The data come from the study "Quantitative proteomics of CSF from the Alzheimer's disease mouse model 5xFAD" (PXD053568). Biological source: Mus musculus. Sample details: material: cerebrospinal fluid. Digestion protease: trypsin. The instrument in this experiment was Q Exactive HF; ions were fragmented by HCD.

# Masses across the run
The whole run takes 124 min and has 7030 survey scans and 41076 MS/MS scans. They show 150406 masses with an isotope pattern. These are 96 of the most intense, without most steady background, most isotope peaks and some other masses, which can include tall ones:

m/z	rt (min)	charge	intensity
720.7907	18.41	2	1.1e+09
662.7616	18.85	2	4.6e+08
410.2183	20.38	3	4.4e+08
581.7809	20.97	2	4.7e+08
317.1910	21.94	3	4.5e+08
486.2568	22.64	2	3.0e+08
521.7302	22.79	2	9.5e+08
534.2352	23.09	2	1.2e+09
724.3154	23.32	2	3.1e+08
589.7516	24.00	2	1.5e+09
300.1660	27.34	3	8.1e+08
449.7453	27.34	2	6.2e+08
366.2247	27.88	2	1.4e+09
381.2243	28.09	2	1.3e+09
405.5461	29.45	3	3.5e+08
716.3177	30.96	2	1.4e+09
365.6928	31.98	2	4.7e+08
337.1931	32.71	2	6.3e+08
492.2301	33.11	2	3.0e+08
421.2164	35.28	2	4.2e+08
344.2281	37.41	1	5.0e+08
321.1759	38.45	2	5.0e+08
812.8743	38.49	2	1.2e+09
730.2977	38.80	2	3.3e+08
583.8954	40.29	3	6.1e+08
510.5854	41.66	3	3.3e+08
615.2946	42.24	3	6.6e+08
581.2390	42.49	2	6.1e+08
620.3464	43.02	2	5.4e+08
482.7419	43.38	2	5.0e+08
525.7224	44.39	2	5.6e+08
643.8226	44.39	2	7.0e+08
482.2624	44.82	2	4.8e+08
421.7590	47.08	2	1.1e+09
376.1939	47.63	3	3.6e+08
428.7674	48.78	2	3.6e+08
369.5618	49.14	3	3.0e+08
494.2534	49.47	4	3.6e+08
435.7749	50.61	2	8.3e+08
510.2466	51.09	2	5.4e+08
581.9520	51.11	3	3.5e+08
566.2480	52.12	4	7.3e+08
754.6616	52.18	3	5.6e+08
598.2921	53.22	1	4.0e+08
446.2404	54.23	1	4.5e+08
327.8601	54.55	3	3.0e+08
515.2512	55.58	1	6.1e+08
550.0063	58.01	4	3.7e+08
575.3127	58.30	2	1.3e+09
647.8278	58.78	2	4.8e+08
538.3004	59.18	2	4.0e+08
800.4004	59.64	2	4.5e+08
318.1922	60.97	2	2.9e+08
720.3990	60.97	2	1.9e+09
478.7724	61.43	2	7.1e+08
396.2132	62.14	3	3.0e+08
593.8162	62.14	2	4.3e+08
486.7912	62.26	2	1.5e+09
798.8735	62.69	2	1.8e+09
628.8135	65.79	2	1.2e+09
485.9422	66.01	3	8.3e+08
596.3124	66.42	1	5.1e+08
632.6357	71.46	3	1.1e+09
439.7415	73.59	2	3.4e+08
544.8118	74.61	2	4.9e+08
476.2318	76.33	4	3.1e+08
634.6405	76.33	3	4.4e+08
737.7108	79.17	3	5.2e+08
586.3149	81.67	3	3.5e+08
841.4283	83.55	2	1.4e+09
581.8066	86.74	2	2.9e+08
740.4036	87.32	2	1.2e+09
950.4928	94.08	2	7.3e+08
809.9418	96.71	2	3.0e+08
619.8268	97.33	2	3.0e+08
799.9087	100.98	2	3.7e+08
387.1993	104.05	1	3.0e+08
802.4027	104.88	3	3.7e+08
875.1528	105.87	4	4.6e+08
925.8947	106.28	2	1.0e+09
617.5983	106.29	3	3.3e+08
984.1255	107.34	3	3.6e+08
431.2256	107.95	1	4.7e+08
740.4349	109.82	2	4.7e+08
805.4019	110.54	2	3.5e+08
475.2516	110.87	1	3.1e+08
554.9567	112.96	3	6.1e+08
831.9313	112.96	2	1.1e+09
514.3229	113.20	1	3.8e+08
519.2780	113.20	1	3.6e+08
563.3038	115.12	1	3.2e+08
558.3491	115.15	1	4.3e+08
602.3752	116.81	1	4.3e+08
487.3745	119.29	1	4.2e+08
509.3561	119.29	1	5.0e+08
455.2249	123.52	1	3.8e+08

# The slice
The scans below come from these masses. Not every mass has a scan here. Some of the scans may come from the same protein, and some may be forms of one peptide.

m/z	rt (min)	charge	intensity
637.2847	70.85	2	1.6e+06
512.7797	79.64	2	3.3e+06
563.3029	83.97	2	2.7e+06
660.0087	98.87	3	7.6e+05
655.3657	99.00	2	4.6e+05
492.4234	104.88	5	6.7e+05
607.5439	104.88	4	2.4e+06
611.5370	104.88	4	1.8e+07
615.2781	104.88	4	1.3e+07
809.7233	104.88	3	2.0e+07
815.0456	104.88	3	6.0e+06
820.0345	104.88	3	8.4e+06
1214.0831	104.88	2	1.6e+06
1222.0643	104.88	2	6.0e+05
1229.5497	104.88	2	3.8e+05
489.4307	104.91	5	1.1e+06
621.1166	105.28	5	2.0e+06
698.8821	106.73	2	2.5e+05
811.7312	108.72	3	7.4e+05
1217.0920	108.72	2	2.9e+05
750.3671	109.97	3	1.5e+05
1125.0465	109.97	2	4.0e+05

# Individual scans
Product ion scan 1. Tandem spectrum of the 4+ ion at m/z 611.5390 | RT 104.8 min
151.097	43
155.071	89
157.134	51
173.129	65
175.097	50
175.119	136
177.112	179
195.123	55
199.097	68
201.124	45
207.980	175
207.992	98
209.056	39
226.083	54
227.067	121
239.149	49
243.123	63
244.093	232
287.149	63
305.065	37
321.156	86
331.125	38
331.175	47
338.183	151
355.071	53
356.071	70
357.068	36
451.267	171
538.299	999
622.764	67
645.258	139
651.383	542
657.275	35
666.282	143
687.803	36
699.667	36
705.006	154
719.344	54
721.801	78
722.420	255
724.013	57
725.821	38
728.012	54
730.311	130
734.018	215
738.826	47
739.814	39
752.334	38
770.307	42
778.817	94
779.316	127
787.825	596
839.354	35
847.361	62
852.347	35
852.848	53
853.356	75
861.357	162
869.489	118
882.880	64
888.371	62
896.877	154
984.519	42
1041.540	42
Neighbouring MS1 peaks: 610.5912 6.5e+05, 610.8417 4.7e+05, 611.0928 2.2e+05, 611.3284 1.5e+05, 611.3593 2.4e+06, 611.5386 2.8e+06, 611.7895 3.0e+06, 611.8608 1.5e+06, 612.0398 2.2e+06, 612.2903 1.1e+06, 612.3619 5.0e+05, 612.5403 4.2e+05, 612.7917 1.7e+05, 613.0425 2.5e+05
Assignments: 538.299 (y4); 787.825 (b15++); 651.383 (y5); 722.420 (y6); 244.093 (b2); 734.018 (y20+++); 451.267 (y3); 861.357 (b16++); 705.006 (y19+++); 896.877 (b17++); 338.183 (y2); 645.258 (b12++); 175.119 (y1); 730.311 (b14++); 779.316 (b15-NH3++); 227.067 (b2-NH3); 869.489 (y7); 778.817 (b15-H2O++); 321.156 (y2-NH3); 721.801 (b14-NH3++); 853.356 (b16-NH3++ 13C); 173.129 (internal IS-CO); 888.371 (b17-NH3++); 226.083 (b2-H2O); 852.848 (b16-NH3++); 201.124 (internal IS); 984.519 (y8); 1041.540 (y9); 331.125 (b3); 305.065 (internal HE[Cation:K])
Call: DQSPASHEIATNLGDFAISLYR + a potassium ion in place of a proton (+37.956 Da) (site open) [0.90]
Protein: Alpha-1-antitrypsin 1-3 (Serpina1c, Q00896) (or a close relative)

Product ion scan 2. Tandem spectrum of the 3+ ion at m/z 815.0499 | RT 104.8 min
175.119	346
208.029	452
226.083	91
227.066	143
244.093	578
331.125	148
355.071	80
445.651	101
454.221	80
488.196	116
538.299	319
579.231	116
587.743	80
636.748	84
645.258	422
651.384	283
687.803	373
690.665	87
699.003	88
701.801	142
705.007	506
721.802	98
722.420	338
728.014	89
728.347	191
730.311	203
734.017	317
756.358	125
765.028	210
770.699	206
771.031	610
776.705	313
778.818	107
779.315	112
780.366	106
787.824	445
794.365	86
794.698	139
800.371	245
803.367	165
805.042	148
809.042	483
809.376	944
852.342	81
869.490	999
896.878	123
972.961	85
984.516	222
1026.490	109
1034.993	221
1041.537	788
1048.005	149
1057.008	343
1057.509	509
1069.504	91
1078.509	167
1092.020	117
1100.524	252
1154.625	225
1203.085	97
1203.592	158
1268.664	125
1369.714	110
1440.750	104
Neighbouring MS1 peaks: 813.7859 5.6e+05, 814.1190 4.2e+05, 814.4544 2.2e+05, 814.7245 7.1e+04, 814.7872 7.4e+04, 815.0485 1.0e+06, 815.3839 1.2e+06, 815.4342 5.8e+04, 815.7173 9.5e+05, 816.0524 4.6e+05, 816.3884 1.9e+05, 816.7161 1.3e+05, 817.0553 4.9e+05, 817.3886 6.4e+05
Same neutral mass as scan 1, in a different charge state and at about the same time. Recurring here: that scan's y4, y5, y6, y7, y8, y9, y19+++ and y20+++.
Assignments: 869.490 (y7); 809.376 (precursor-NH3+++); 1041.537 (y9); 244.093 (b2); 1057.509 (y19++ 13C); 705.007 (y19+++); 809.042 (precursor-H2O+++); 787.824 (b15++); 645.258 (b12++); 175.119 (y1); 1057.008 (y19++); 722.420 (y6); 538.299 (y4); 734.017 (y20+++); 776.705 (y21+++); 651.384 (y5); 1100.524 (y20++); 1154.625 (y10); 984.516 (y8); 730.311 (b14++); 1048.005 (y19-H2O++); 331.125 (b3); 227.066 (b2-NH3); 701.801 (b13++); 1268.664 (y11); 896.878 (b17++); 1092.020 (y20-NH3++); 579.231 (b11-H2O++); 779.315 (b15-NH3++); 1369.714 (y12); 778.818 (b15-H2O++); 1440.750 (y13); 445.651 (b8++); 721.802 (b14-NH3++); 226.083 (b2-H2O); 972.961 (y17++); 636.748 (b12-NH3++)
Call: DQSPASHEIATNLGDFAISLYR + a potassium ion in place of a proton (+37.956 Da) (site open) [0.90]
Protein: Alpha-1-antitrypsin 1-3 (Serpina1c, Q00896) (or a close relative)

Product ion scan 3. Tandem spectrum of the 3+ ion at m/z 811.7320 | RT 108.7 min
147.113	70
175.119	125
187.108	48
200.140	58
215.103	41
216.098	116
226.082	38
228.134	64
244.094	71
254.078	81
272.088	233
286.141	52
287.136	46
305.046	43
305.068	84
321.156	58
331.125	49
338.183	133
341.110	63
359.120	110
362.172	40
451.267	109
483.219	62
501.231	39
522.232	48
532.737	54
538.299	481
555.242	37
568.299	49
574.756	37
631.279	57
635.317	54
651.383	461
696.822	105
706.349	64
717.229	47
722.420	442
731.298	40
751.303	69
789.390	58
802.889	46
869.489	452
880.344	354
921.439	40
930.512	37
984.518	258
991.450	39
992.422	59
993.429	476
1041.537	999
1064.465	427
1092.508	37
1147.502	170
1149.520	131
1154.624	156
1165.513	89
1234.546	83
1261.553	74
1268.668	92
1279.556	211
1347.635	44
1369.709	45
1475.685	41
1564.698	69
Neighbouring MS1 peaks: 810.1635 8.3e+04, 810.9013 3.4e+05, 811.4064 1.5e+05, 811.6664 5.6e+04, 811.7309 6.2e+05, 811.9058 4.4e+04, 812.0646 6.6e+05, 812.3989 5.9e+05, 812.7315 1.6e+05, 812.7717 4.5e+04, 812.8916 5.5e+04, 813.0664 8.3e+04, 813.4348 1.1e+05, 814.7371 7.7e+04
Relative to scan 1, this peptide measures about 9.95 Da lighter. Shared peaks include scan 1's y2, y3, y4, y5, y6, y7, y8 and y9.
Assignments: 1041.537 (y9); 538.299 (y4); 993.429 (b9); 651.383 (y5); 869.489 (y7); 722.420 (y6); 1064.465 (b10); 880.344 (b8); 984.518 (y8); 272.088 (b2); 1279.556 (b12); 1147.502 (b11-H2O); 1154.624 (y10); 338.183 (y2); 175.119 (y1); 216.098 (internal QS); 359.120 (b3); 451.267 (y3); 696.822 (b13++); 1268.668 (y11); 1165.513 (b11); 254.078 (b2-H2O); 1261.553 (b12-H2O); 244.094 (a2); 751.303 (b7); 1564.698 (b15); 228.134 (internal NL); 341.110 (b3-H2O); 200.140 (internal NL-CO); 321.156 (y2-NH3); 631.279 (b12-H2O++); 635.317 (internal PASHEI); 532.737 (b10++); 286.141 (internal LGD); 331.125 (a3); 522.232 (internal PASHE); 287.136 (internal ATN); 1369.709 (y12)
Call: [Formyl]-DQSPASHEIATNLGDFAISLYR [0.60]; DQS[Formyl]PASHEIATNLGDFAISLYR [0.15]
The site of the modification is ambiguous.
Protein: Alpha-1-antitrypsin 1-3 (Serpina1c, Q00896) (or a close relative), if the peptide is right

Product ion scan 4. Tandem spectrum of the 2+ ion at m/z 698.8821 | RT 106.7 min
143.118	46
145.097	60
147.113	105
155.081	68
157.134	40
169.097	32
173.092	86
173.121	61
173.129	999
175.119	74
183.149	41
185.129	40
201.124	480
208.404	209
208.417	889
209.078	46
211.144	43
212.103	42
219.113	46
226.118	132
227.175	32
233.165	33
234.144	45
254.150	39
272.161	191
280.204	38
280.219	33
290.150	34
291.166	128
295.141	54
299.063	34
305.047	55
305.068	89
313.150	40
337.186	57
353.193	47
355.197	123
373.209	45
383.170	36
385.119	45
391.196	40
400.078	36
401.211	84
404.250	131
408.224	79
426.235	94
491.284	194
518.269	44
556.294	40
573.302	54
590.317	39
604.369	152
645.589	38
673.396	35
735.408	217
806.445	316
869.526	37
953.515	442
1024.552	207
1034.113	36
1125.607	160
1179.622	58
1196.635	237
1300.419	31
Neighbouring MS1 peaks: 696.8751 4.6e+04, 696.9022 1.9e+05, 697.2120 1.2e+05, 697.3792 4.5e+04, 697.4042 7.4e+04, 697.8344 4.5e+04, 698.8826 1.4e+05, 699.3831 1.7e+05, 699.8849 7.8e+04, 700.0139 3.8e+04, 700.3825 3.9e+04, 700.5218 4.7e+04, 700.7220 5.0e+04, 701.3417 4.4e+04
Assignments: 173.129 (a2); 201.124 (b2); 953.515 (y9); 806.445 (y8); 1196.635 (y12); 735.408 (y7); 1024.552 (y10); 491.284 (y5); 272.161 (b3); 1125.607 (y11); 604.369 (y6); 404.250 (y4); 291.166 (y3); 355.197 (b4-H2O); 147.113 (y1); 426.235 (b5-H2O); 173.092 (internal AT); 155.081 (internal AT-H2O); 145.097 (internal AT-CO); 573.302 (b6-H2O); 219.113 (internal AF); 373.209 (b4); 234.144 (y2); 185.129 (internal IA); 391.196 (internal ATAF); 157.134 (internal IA-CO); 254.150 (b3-H2O); 290.150 (internal AFA)
Call: SIATAFAMLSLGSK [0.99]
Protein: Alpha-1-antitrypsin 1-3 (Serpina1c, Q00896) (or a close relative)

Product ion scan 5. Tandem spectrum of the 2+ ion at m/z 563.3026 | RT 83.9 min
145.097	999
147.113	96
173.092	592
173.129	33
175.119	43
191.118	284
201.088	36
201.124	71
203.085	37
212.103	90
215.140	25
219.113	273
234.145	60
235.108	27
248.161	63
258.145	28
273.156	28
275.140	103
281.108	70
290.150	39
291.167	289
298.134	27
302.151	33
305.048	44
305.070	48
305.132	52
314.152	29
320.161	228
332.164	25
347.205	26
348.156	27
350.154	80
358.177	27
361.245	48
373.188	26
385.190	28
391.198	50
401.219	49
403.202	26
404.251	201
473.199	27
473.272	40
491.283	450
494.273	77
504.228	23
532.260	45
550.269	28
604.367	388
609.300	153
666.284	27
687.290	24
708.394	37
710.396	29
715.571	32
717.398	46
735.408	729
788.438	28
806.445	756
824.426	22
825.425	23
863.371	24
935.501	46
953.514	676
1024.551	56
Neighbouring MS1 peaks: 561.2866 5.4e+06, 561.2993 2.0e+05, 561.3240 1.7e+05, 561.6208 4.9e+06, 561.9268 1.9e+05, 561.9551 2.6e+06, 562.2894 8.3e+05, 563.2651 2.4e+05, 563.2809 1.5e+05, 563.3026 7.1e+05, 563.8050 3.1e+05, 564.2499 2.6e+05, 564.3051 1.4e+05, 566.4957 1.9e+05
Compared with scan 4, the neutral mass is about 271.16 Da lighter. Recurring here: that scan's y3, y4, y5, y6, y7, y8, y9 and y10.
Assignments: 145.097 (a2); 806.445 (y8); 735.408 (y7); 953.514 (y9); 173.092 (b2); 491.283 (y5); 604.367 (y6); 291.167 (y3); 191.118 (internal AF-CO); 219.113 (internal AF); 320.161 (b3); 404.251 (y4); 147.113 (y1); 350.154 (internal FAM); 201.124 (internal LS); 234.145 (y2); 1024.551 (y10); 391.198 (b4); 717.398 (y7-H2O); 935.501 (y9-H2O); 473.272 (y5-H2O); 290.150 (internal AFA); 203.085 (internal AM); 173.129 (internal LS-CO); 302.151 (b3-H2O); 314.152 (internal MLS-H2O); 258.145 (internal SLG); 788.438 (y8-H2O); 273.156 (y3-H2O); 403.202 (internal AMLS); 373.188 (b4-H2O); 332.164 (internal MLS); 504.228 (b5-H2O)
Call: TAFAMLSLGSK [0.99]
Protein: Alpha-1-antitrypsin 1-3 (Serpina1c, Q00896) (or a close relative)

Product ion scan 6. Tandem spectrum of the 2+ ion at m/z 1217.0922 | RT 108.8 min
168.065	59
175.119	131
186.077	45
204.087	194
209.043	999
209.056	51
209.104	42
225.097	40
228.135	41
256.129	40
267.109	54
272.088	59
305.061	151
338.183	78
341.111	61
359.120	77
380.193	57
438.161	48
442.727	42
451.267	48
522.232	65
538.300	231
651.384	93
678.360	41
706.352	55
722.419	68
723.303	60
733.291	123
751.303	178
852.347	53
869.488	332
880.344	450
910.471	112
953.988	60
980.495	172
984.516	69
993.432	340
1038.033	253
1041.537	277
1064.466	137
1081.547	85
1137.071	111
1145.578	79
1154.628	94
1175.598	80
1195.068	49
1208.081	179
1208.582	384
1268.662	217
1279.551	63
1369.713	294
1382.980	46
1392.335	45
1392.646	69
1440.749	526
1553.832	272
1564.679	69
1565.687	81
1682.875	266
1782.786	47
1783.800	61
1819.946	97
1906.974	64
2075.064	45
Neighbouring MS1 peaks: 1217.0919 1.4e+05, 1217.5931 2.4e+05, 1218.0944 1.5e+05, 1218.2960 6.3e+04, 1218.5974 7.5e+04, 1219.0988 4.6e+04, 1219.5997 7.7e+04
Compared with scan 1, the neutral mass is about 9.96 Da lighter. Shared peaks include scan 1's y2, y3, y4, y5, y6, y7, y8 and y9.
Assignments: 1440.749 (y13); 880.344 (b8); 1208.582 (precursor-NH3++); 993.432 (b9); 869.488 (y7); 1369.713 (y12); 1041.537 (y9); 1553.832 (y14); 1682.875 (y15); 1038.033 (y19++); 538.300 (y4); 1268.662 (y11); 1208.081 (precursor-H2O++); 751.303 (b7); 980.495 (y18-H2O++); 1064.466 (b10); 175.119 (y1); 733.291 (b7-H2O); 910.471 (y16++); 1137.071 (y21-NH3++); 1819.946 (y16); 1154.628 (y10); 651.384 (y5); 1081.547 (y20++); 1565.687 (b15 13C); 1145.578 (y21++); 338.183 (y2); 359.120 (b3); 1564.679 (b15); 1392.646 (b13); 984.516 (y8); 722.419 (y6); 522.232 (internal PASHE); 1906.974 (y17); 1279.551 (b12); 341.111 (b3-H2O); 1783.800 (b17 13C); 953.988 (y17++); 723.303 (a7); 272.088 (b2); 380.193 (internal HEI); 267.109 (internal HE); 852.347 (a8); 438.161 (b4-H2O); 451.267 (y3); 1782.786 (b17); 2075.064 (y19); 228.135 (internal NL); 256.129 (internal SPA); 225.097 (internal SH)
Call: [Formyl]-DQSPASHEIATNLGDFAISLYR [0.85]
Protein: Alpha-1-antitrypsin 1-3 (Serpina1c, Q00896) (or a close relative)

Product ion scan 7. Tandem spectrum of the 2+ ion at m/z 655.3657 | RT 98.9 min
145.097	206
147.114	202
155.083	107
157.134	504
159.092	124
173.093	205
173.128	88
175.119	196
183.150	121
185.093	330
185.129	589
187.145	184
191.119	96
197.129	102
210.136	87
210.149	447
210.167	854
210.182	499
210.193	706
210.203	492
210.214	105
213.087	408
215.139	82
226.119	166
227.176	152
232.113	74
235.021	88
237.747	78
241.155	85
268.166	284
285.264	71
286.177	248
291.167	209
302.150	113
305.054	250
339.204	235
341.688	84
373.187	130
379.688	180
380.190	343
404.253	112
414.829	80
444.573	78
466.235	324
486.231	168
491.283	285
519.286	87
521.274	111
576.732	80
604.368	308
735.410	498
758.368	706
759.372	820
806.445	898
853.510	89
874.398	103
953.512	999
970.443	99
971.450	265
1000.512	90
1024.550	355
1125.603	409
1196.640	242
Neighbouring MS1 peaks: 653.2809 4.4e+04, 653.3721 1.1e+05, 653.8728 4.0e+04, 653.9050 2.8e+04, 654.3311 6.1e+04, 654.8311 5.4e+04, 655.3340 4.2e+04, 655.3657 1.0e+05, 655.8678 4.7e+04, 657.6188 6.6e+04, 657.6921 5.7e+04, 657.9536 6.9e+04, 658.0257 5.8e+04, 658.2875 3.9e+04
Against scan 4, this peptide measures about 87.03 Da lighter. Recurring here: scan 4's y5, y6, y7, y8, y9, y10, y11 and y12. Shifted by that mass: scan 4's b3 to 185.129 (b2 here), b4 to 286.177 (b3 here).
Assignments: 953.512 (y9); 806.445 (y8); 185.129 (b2); 157.134 (a2); 735.410 (y7); 1125.603 (y11); 1024.550 (y10); 604.368 (y6); 491.283 (y5); 268.166 (b3-H2O); 286.177 (b3); 1196.640 (y12); 339.204 (b4-H2O); 291.167 (y3); 147.114 (y1); 404.253 (y4)
Call: IATAFAMLSLGSK [0.99]
Protein: Alpha-1-antitrypsin 1-3 (Serpina1c, Q00896) (or a close relative)

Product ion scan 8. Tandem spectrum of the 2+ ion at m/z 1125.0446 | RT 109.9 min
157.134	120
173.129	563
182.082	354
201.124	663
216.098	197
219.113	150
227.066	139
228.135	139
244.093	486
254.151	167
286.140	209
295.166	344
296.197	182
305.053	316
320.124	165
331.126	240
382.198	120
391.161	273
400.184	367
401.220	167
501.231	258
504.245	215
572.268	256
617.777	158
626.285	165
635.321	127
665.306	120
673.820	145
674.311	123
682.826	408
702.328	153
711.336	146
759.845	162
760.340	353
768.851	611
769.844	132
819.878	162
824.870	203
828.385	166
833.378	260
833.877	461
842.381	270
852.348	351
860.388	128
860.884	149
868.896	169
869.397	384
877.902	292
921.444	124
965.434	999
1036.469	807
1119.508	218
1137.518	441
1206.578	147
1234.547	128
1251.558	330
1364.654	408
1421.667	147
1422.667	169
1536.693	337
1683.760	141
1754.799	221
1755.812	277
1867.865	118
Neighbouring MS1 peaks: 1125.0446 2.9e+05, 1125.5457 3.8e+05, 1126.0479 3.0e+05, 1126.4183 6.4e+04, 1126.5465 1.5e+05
Assignments: 965.434 (b9); 1036.469 (b10); 201.124 (internal IS); 768.851 (b15++); 173.129 (internal IS-CO); 244.093 (b2); 833.877 (b16-NH3++); 1137.518 (b11); 682.826 (b13++); 1364.654 (b13); 869.397 (b17-NH3++); 400.184 (internal NLGD); 182.082 (y1); 760.340 (b15-NH3++); 852.348 (b8); 295.166 (y2); 1536.693 (b15); 1251.558 (b12); 877.902 (b17++); 1755.812 (b17 13C); 391.161 (internal GDFA); 842.381 (b16++); 833.378 (b16-H2O++); 331.126 (b3); 1754.799 (b17); 1119.508 (b11-H2O); 286.140 (internal LGD); 216.098 (a2); 1422.667 (b14 13C); 868.896 (b17-H2O++); 320.124 (internal GDF); 626.285 (b12++); 759.845 (b15-H2O++); 617.777 (b12-NH3++); 702.328 (b14-H2O++); 219.113 (internal FA); 1421.667 (b14); 711.336 (b14++); 673.820 (b13-H2O++); 1683.760 (b16); 227.066 (b2-NH3); 228.135 (internal NL); 674.311 (b13-NH3++); 382.198 (y3)
Call: DQSPASHEIATNLGDFAISLY [0.99]
Protein: Alpha-1-antitrypsin 1-3 (Serpina1c, Q00896) (or a close relative)

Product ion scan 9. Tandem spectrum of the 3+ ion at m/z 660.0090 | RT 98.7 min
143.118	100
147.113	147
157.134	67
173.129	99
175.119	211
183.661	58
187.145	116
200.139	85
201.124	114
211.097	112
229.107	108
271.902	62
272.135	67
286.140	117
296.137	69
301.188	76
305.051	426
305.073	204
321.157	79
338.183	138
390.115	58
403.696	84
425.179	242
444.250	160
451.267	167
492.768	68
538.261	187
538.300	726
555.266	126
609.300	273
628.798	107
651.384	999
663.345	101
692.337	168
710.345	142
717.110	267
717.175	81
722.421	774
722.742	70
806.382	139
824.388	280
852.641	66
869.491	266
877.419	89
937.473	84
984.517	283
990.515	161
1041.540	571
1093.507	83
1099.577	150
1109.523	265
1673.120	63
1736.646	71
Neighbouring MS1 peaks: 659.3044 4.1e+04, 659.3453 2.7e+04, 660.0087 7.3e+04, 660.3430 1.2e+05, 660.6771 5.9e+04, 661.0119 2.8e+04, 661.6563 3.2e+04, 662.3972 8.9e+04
Against scan 6, the neutral mass is about 455.16 Da lighter. Shared peaks include that scan's y2, y3, y4, y5, y6, y7, y8 and y9. Shifted by that mass: that scan's b7 to 296.137 (b3 here), b8 to 425.179 (b4 here), b9 to 538.261 (b5 here), b10 to 609.300 (b6 here), b12 to 824.388 (b8 here).
Assignments: 651.384 (y5); 722.421 (y6); 538.300 (y4); 1041.540 (y9); 984.517 (y8); 824.388 (b8); 609.300 (b6); 869.491 (y7); 1109.523 (b11); 425.179 (b4); 175.119 (y1); 538.261 (b5); 692.337 (b7-H2O); 451.267 (y3); 710.345 (b7); 806.382 (b8-H2O); 338.183 (y2); 555.266 (b11++); 286.140 (internal LGD); 201.124 (internal IS); 628.798 (b12++); 173.129 (internal IS-CO); 937.473 (b9); 403.696 (b8-H2O++); 321.157 (y2-NH3); 296.137 (b3)
Call: ASHEIATNLGDFAISLYR [0.99]
Protein: Alpha-1-antitrypsin 1-3 (Serpina1c, Q00896) (or a close relative)

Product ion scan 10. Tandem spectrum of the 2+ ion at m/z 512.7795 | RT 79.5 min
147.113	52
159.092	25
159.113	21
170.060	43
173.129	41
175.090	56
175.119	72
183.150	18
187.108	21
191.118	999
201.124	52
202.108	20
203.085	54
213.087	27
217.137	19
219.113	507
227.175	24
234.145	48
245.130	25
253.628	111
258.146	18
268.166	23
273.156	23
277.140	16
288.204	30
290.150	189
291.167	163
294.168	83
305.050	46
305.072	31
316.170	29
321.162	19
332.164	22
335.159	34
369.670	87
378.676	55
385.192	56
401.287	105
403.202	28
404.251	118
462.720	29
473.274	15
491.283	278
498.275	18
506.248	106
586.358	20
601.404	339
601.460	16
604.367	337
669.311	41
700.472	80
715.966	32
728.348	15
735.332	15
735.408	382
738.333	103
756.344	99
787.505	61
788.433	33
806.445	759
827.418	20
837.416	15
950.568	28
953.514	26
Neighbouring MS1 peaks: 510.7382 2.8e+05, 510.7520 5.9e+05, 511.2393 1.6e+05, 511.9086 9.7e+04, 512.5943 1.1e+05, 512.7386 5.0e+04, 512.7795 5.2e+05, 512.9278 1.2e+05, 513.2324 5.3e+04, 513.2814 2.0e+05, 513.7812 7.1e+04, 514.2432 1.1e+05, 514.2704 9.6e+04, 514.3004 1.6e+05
Against scan 5, the neutral mass is about 101.05 Da lighter. Shared peaks include that scan's y2, y3, y4, y5, y6, y7, y8 and y9. Moved by the same mass: scan 5's b3 to 219.113 (b2 here), b4 to 290.150 (b3 here).
Assignments: 191.118 (a2); 806.445 (y8); 219.113 (b2); 735.408 (y7); 604.367 (y6); 491.283 (y5); 290.150 (b3); 291.167 (y3); 404.251 (y4); 175.090 (internal AM-CO); 203.085 (internal AM); 201.124 (internal LS); 147.113 (y1); 234.145 (y2); 173.129 (internal LS-CO); 788.433 (y8-H2O); 316.170 (internal AML); 403.202 (internal AMLS); 953.514 (y9); 245.130 (internal ML); 273.156 (y3-H2O); 332.164 (internal MLS); 586.358 (y6-H2O); 217.137 (internal ML-CO); 258.146 (internal SLG); 473.274 (y5-H2O)
Call: AFAMLSLGSK [0.99]
Protein: Alpha-1-antitrypsin 1-3 (Serpina1c, Q00896) (or a close relative)

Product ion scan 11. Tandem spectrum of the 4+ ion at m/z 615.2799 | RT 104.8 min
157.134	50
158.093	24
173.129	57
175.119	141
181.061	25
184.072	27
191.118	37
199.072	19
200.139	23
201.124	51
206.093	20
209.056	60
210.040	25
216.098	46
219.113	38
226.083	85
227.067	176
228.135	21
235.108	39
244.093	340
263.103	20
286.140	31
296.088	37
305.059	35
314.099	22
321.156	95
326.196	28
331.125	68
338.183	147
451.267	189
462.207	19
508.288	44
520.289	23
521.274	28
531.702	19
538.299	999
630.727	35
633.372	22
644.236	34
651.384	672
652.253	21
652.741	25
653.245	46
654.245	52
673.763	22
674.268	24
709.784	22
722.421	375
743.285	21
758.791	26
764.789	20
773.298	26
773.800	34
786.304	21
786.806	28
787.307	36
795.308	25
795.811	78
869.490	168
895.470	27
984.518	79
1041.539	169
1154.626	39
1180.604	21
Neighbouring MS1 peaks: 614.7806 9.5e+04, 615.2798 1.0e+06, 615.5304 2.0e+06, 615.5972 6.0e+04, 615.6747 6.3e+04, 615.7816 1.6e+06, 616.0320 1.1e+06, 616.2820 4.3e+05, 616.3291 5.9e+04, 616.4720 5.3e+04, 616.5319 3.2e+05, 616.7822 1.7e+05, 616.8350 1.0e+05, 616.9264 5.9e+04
Against scan 2, this peptide measures about 14.96 Da heavier. The peaks in common include scan 2's y1, y4, y5, y6, y7, y8, y9 and y10. Shifted by that mass, divided by the ion's charge: that scan's b12++ to 652.741, b15++ to 795.308.
Assignments: 538.299 (y4); 651.384 (y5); 722.421 (y6); 244.093 (b2); 451.267 (y3); 227.067 (b2-NH3); 1041.539 (y9); 869.490 (y7); 338.183 (y2); 175.119 (y1); 321.156 (y2-NH3); 226.083 (b2-H2O); 984.518 (y8); 331.125 (b3); 173.129 (internal IS-CO); 201.124 (internal IS); 216.098 (a2); 235.108 (internal DF-CO); 1154.626 (y10); 219.113 (internal FA); 191.118 (internal FA-CO); 787.307 (b15-H2O++ 13C2); 286.140 (internal LGD); 521.274 (y9++); 786.806 (b15-H2O++ 13C); 326.196 (y5++); 795.308 (b15++); 652.741 (b12++); 158.093 (y1-NH3); 520.289 (y4-H2O); 200.139 (internal NL-CO); 633.372 (y5-H2O); 314.099 (b3-NH3); 786.304 (b15-H2O++); 228.135 (internal NL); 263.103 (internal DF)
Call: DQSPASHEIATNLGDFAISLYR, carrying an iron(III) ion in place of three protons (+52.911 Da) at an undetermined site [0.90]
Protein: Alpha-1-antitrypsin 1-3 (Serpina1c, Q00896) (or a close relative)

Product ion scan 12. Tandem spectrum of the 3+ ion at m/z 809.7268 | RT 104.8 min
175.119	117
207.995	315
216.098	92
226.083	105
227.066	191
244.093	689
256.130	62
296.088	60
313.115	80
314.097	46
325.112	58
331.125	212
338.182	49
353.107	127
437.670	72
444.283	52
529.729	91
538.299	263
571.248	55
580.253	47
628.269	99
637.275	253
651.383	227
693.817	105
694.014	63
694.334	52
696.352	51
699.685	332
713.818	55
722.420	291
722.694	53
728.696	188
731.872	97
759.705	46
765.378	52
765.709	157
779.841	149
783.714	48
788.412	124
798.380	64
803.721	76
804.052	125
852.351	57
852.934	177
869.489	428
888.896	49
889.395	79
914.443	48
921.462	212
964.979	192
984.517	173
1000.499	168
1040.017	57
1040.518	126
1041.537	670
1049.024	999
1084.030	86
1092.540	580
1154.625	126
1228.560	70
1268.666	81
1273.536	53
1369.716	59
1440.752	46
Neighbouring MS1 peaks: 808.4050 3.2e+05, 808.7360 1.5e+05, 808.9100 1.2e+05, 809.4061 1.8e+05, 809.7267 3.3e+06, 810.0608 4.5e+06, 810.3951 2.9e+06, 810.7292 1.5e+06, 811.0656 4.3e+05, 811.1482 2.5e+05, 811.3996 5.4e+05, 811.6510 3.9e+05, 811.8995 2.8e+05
Compared with scan 6, this peptide measures about 6.01 Da lighter. Shared peaks include scan 6's y6, y7, y8, y9, y10, y11, y12 and y13. Moved by the same mass: that scan's b12 to 1273.536.
Assignments: 1049.024 (y19++); 244.093 (b2); 1041.537 (y9); 1092.540 (y20++); 869.489 (y7); 699.685 (y19+++); 722.420 (y6); 538.299 (y4); 637.275 (b12++); 651.383 (y5); 331.125 (b3); 921.462 (y16++); 964.979 (y17++); 227.066 (b2-NH3); 728.696 (y20+++); 852.934 (y15++); 984.517 (y8); 1000.499 (y18++); 779.841 (b15++); 1154.625 (y10); 1040.518 (y19-NH3++); 804.052 (precursor-NH3+++); 175.119 (y1); 226.083 (b2-H2O); 693.817 (b13++); 628.269 (b12-H2O++); 216.098 (a2); 529.729 (b10++); 1084.030 (y20-NH3++); 1268.666 (y11); 313.115 (b3-H2O); 889.395 (b17++ 13C); 803.721 (precursor-H2O+++); 437.670 (b8++); 256.130 (internal SPA); 1369.716 (y12); 1040.017 (y19-H2O++); 571.248 (b11-H2O++); 713.818 (b14-NH3++); 1273.536 (b12); 888.896 (b17++); 338.182 (y2); 580.253 (b11++); 1440.752 (y13); 314.097 (b3-NH3)
Call: DQSPASHEIATNLGDFAISLYR plus a sodium ion in place of a proton (+21.982 Da), site not determined [0.90]
Protein: Alpha-1-antitrypsin 1-3 (Serpina1c, Q00896) (or a close relative)

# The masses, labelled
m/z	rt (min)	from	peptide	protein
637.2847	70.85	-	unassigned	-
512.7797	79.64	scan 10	AFAMLSLGSK	Serpina1c (or a close relative)
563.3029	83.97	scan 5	TAFAMLSLGSK	Serpina1c (or a close relative)
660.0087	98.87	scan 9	ASHEIATNLGDFAISLYR	Serpina1c (or a close relative)
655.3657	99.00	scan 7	IATAFAMLSLGSK	Serpina1c (or a close relative)
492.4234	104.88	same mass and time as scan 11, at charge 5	DQSPASHEIATNLGDFAISLYR with an iron(III) ion in place of three protons (+52.911 Da); the site is not settled	Serpina1c (or a close relative)
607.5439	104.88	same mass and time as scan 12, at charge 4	DQSPASHEIATNLGDFAISLYR + a sodium ion in place of a proton (+21.982 Da) (site open)	Serpina1c (or a close relative)
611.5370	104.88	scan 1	DQSPASHEIATNLGDFAISLYR plus a potassium ion in place of a proton (+37.956 Da), site not determined	Serpina1c (or a close relative)
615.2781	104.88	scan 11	DQSPASHEIATNLGDFAISLYR with an iron(III) ion in place of three protons (+52.911 Da); the site is not settled	Serpina1c (or a close relative)
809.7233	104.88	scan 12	DQSPASHEIATNLGDFAISLYR with a sodium ion in place of a proton (+21.982 Da) (unlocalised)	Serpina1c (or a close relative)
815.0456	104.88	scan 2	DQSPASHEIATNLGDFAISLYR plus a potassium ion in place of a proton (+37.956 Da), site not determined	Serpina1c (or a close relative)
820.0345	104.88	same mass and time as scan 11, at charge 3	DQSPASHEIATNLGDFAISLYR, carrying an iron(III) ion in place of three protons (+52.911 Da) at an undetermined site	Serpina1c (or a close relative)
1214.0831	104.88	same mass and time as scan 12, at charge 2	DQSPASHEIATNLGDFAISLYR with a sodium ion in place of a proton (+21.982 Da) (unlocalised)	Serpina1c (or a close relative)
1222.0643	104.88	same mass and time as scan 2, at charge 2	DQSPASHEIATNLGDFAISLYR plus a potassium ion in place of a proton (+37.956 Da), site not determined	Serpina1c (or a close relative)
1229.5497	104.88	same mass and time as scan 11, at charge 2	DQSPASHEIATNLGDFAISLYR with an iron(III) ion in place of three protons (+52.911 Da); the site is not settled	Serpina1c (or a close relative)
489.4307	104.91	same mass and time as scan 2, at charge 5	DQSPASHEIATNLGDFAISLYR with a potassium ion in place of a proton (+37.956 Da); the site is not settled	Serpina1c (or a close relative)
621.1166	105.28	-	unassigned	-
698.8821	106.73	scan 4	SIATAFAMLSLGSK	Serpina1c (or a close relative)
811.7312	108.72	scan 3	[Formyl]-DQSPASHEIATNLGDFAISLYR (uncertain)	Serpina1c (or a close relative), if the peptide is right
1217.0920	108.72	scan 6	[Formyl]-DQSPASHEIATNLGDFAISLYR	Serpina1c (or a close relative)
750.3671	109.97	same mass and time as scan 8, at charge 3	DQSPASHEIATNLGDFAISLY	Serpina1c (or a close relative)
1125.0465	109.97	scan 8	DQSPASHEIATNLGDFAISLY	Serpina1c (or a close relative)

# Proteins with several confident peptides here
- Scans 1, 2, 4, 5, 6, 7, 8, 9, 10, 11 and 12: 7 peptides of Alpha-1-antitrypsin 1-3 (Serpina1c, Q00896). These scans cover residues 36-57 and 74-87 of its 412 residues. Each could also come from a close relative. Scan 3 may belong here too.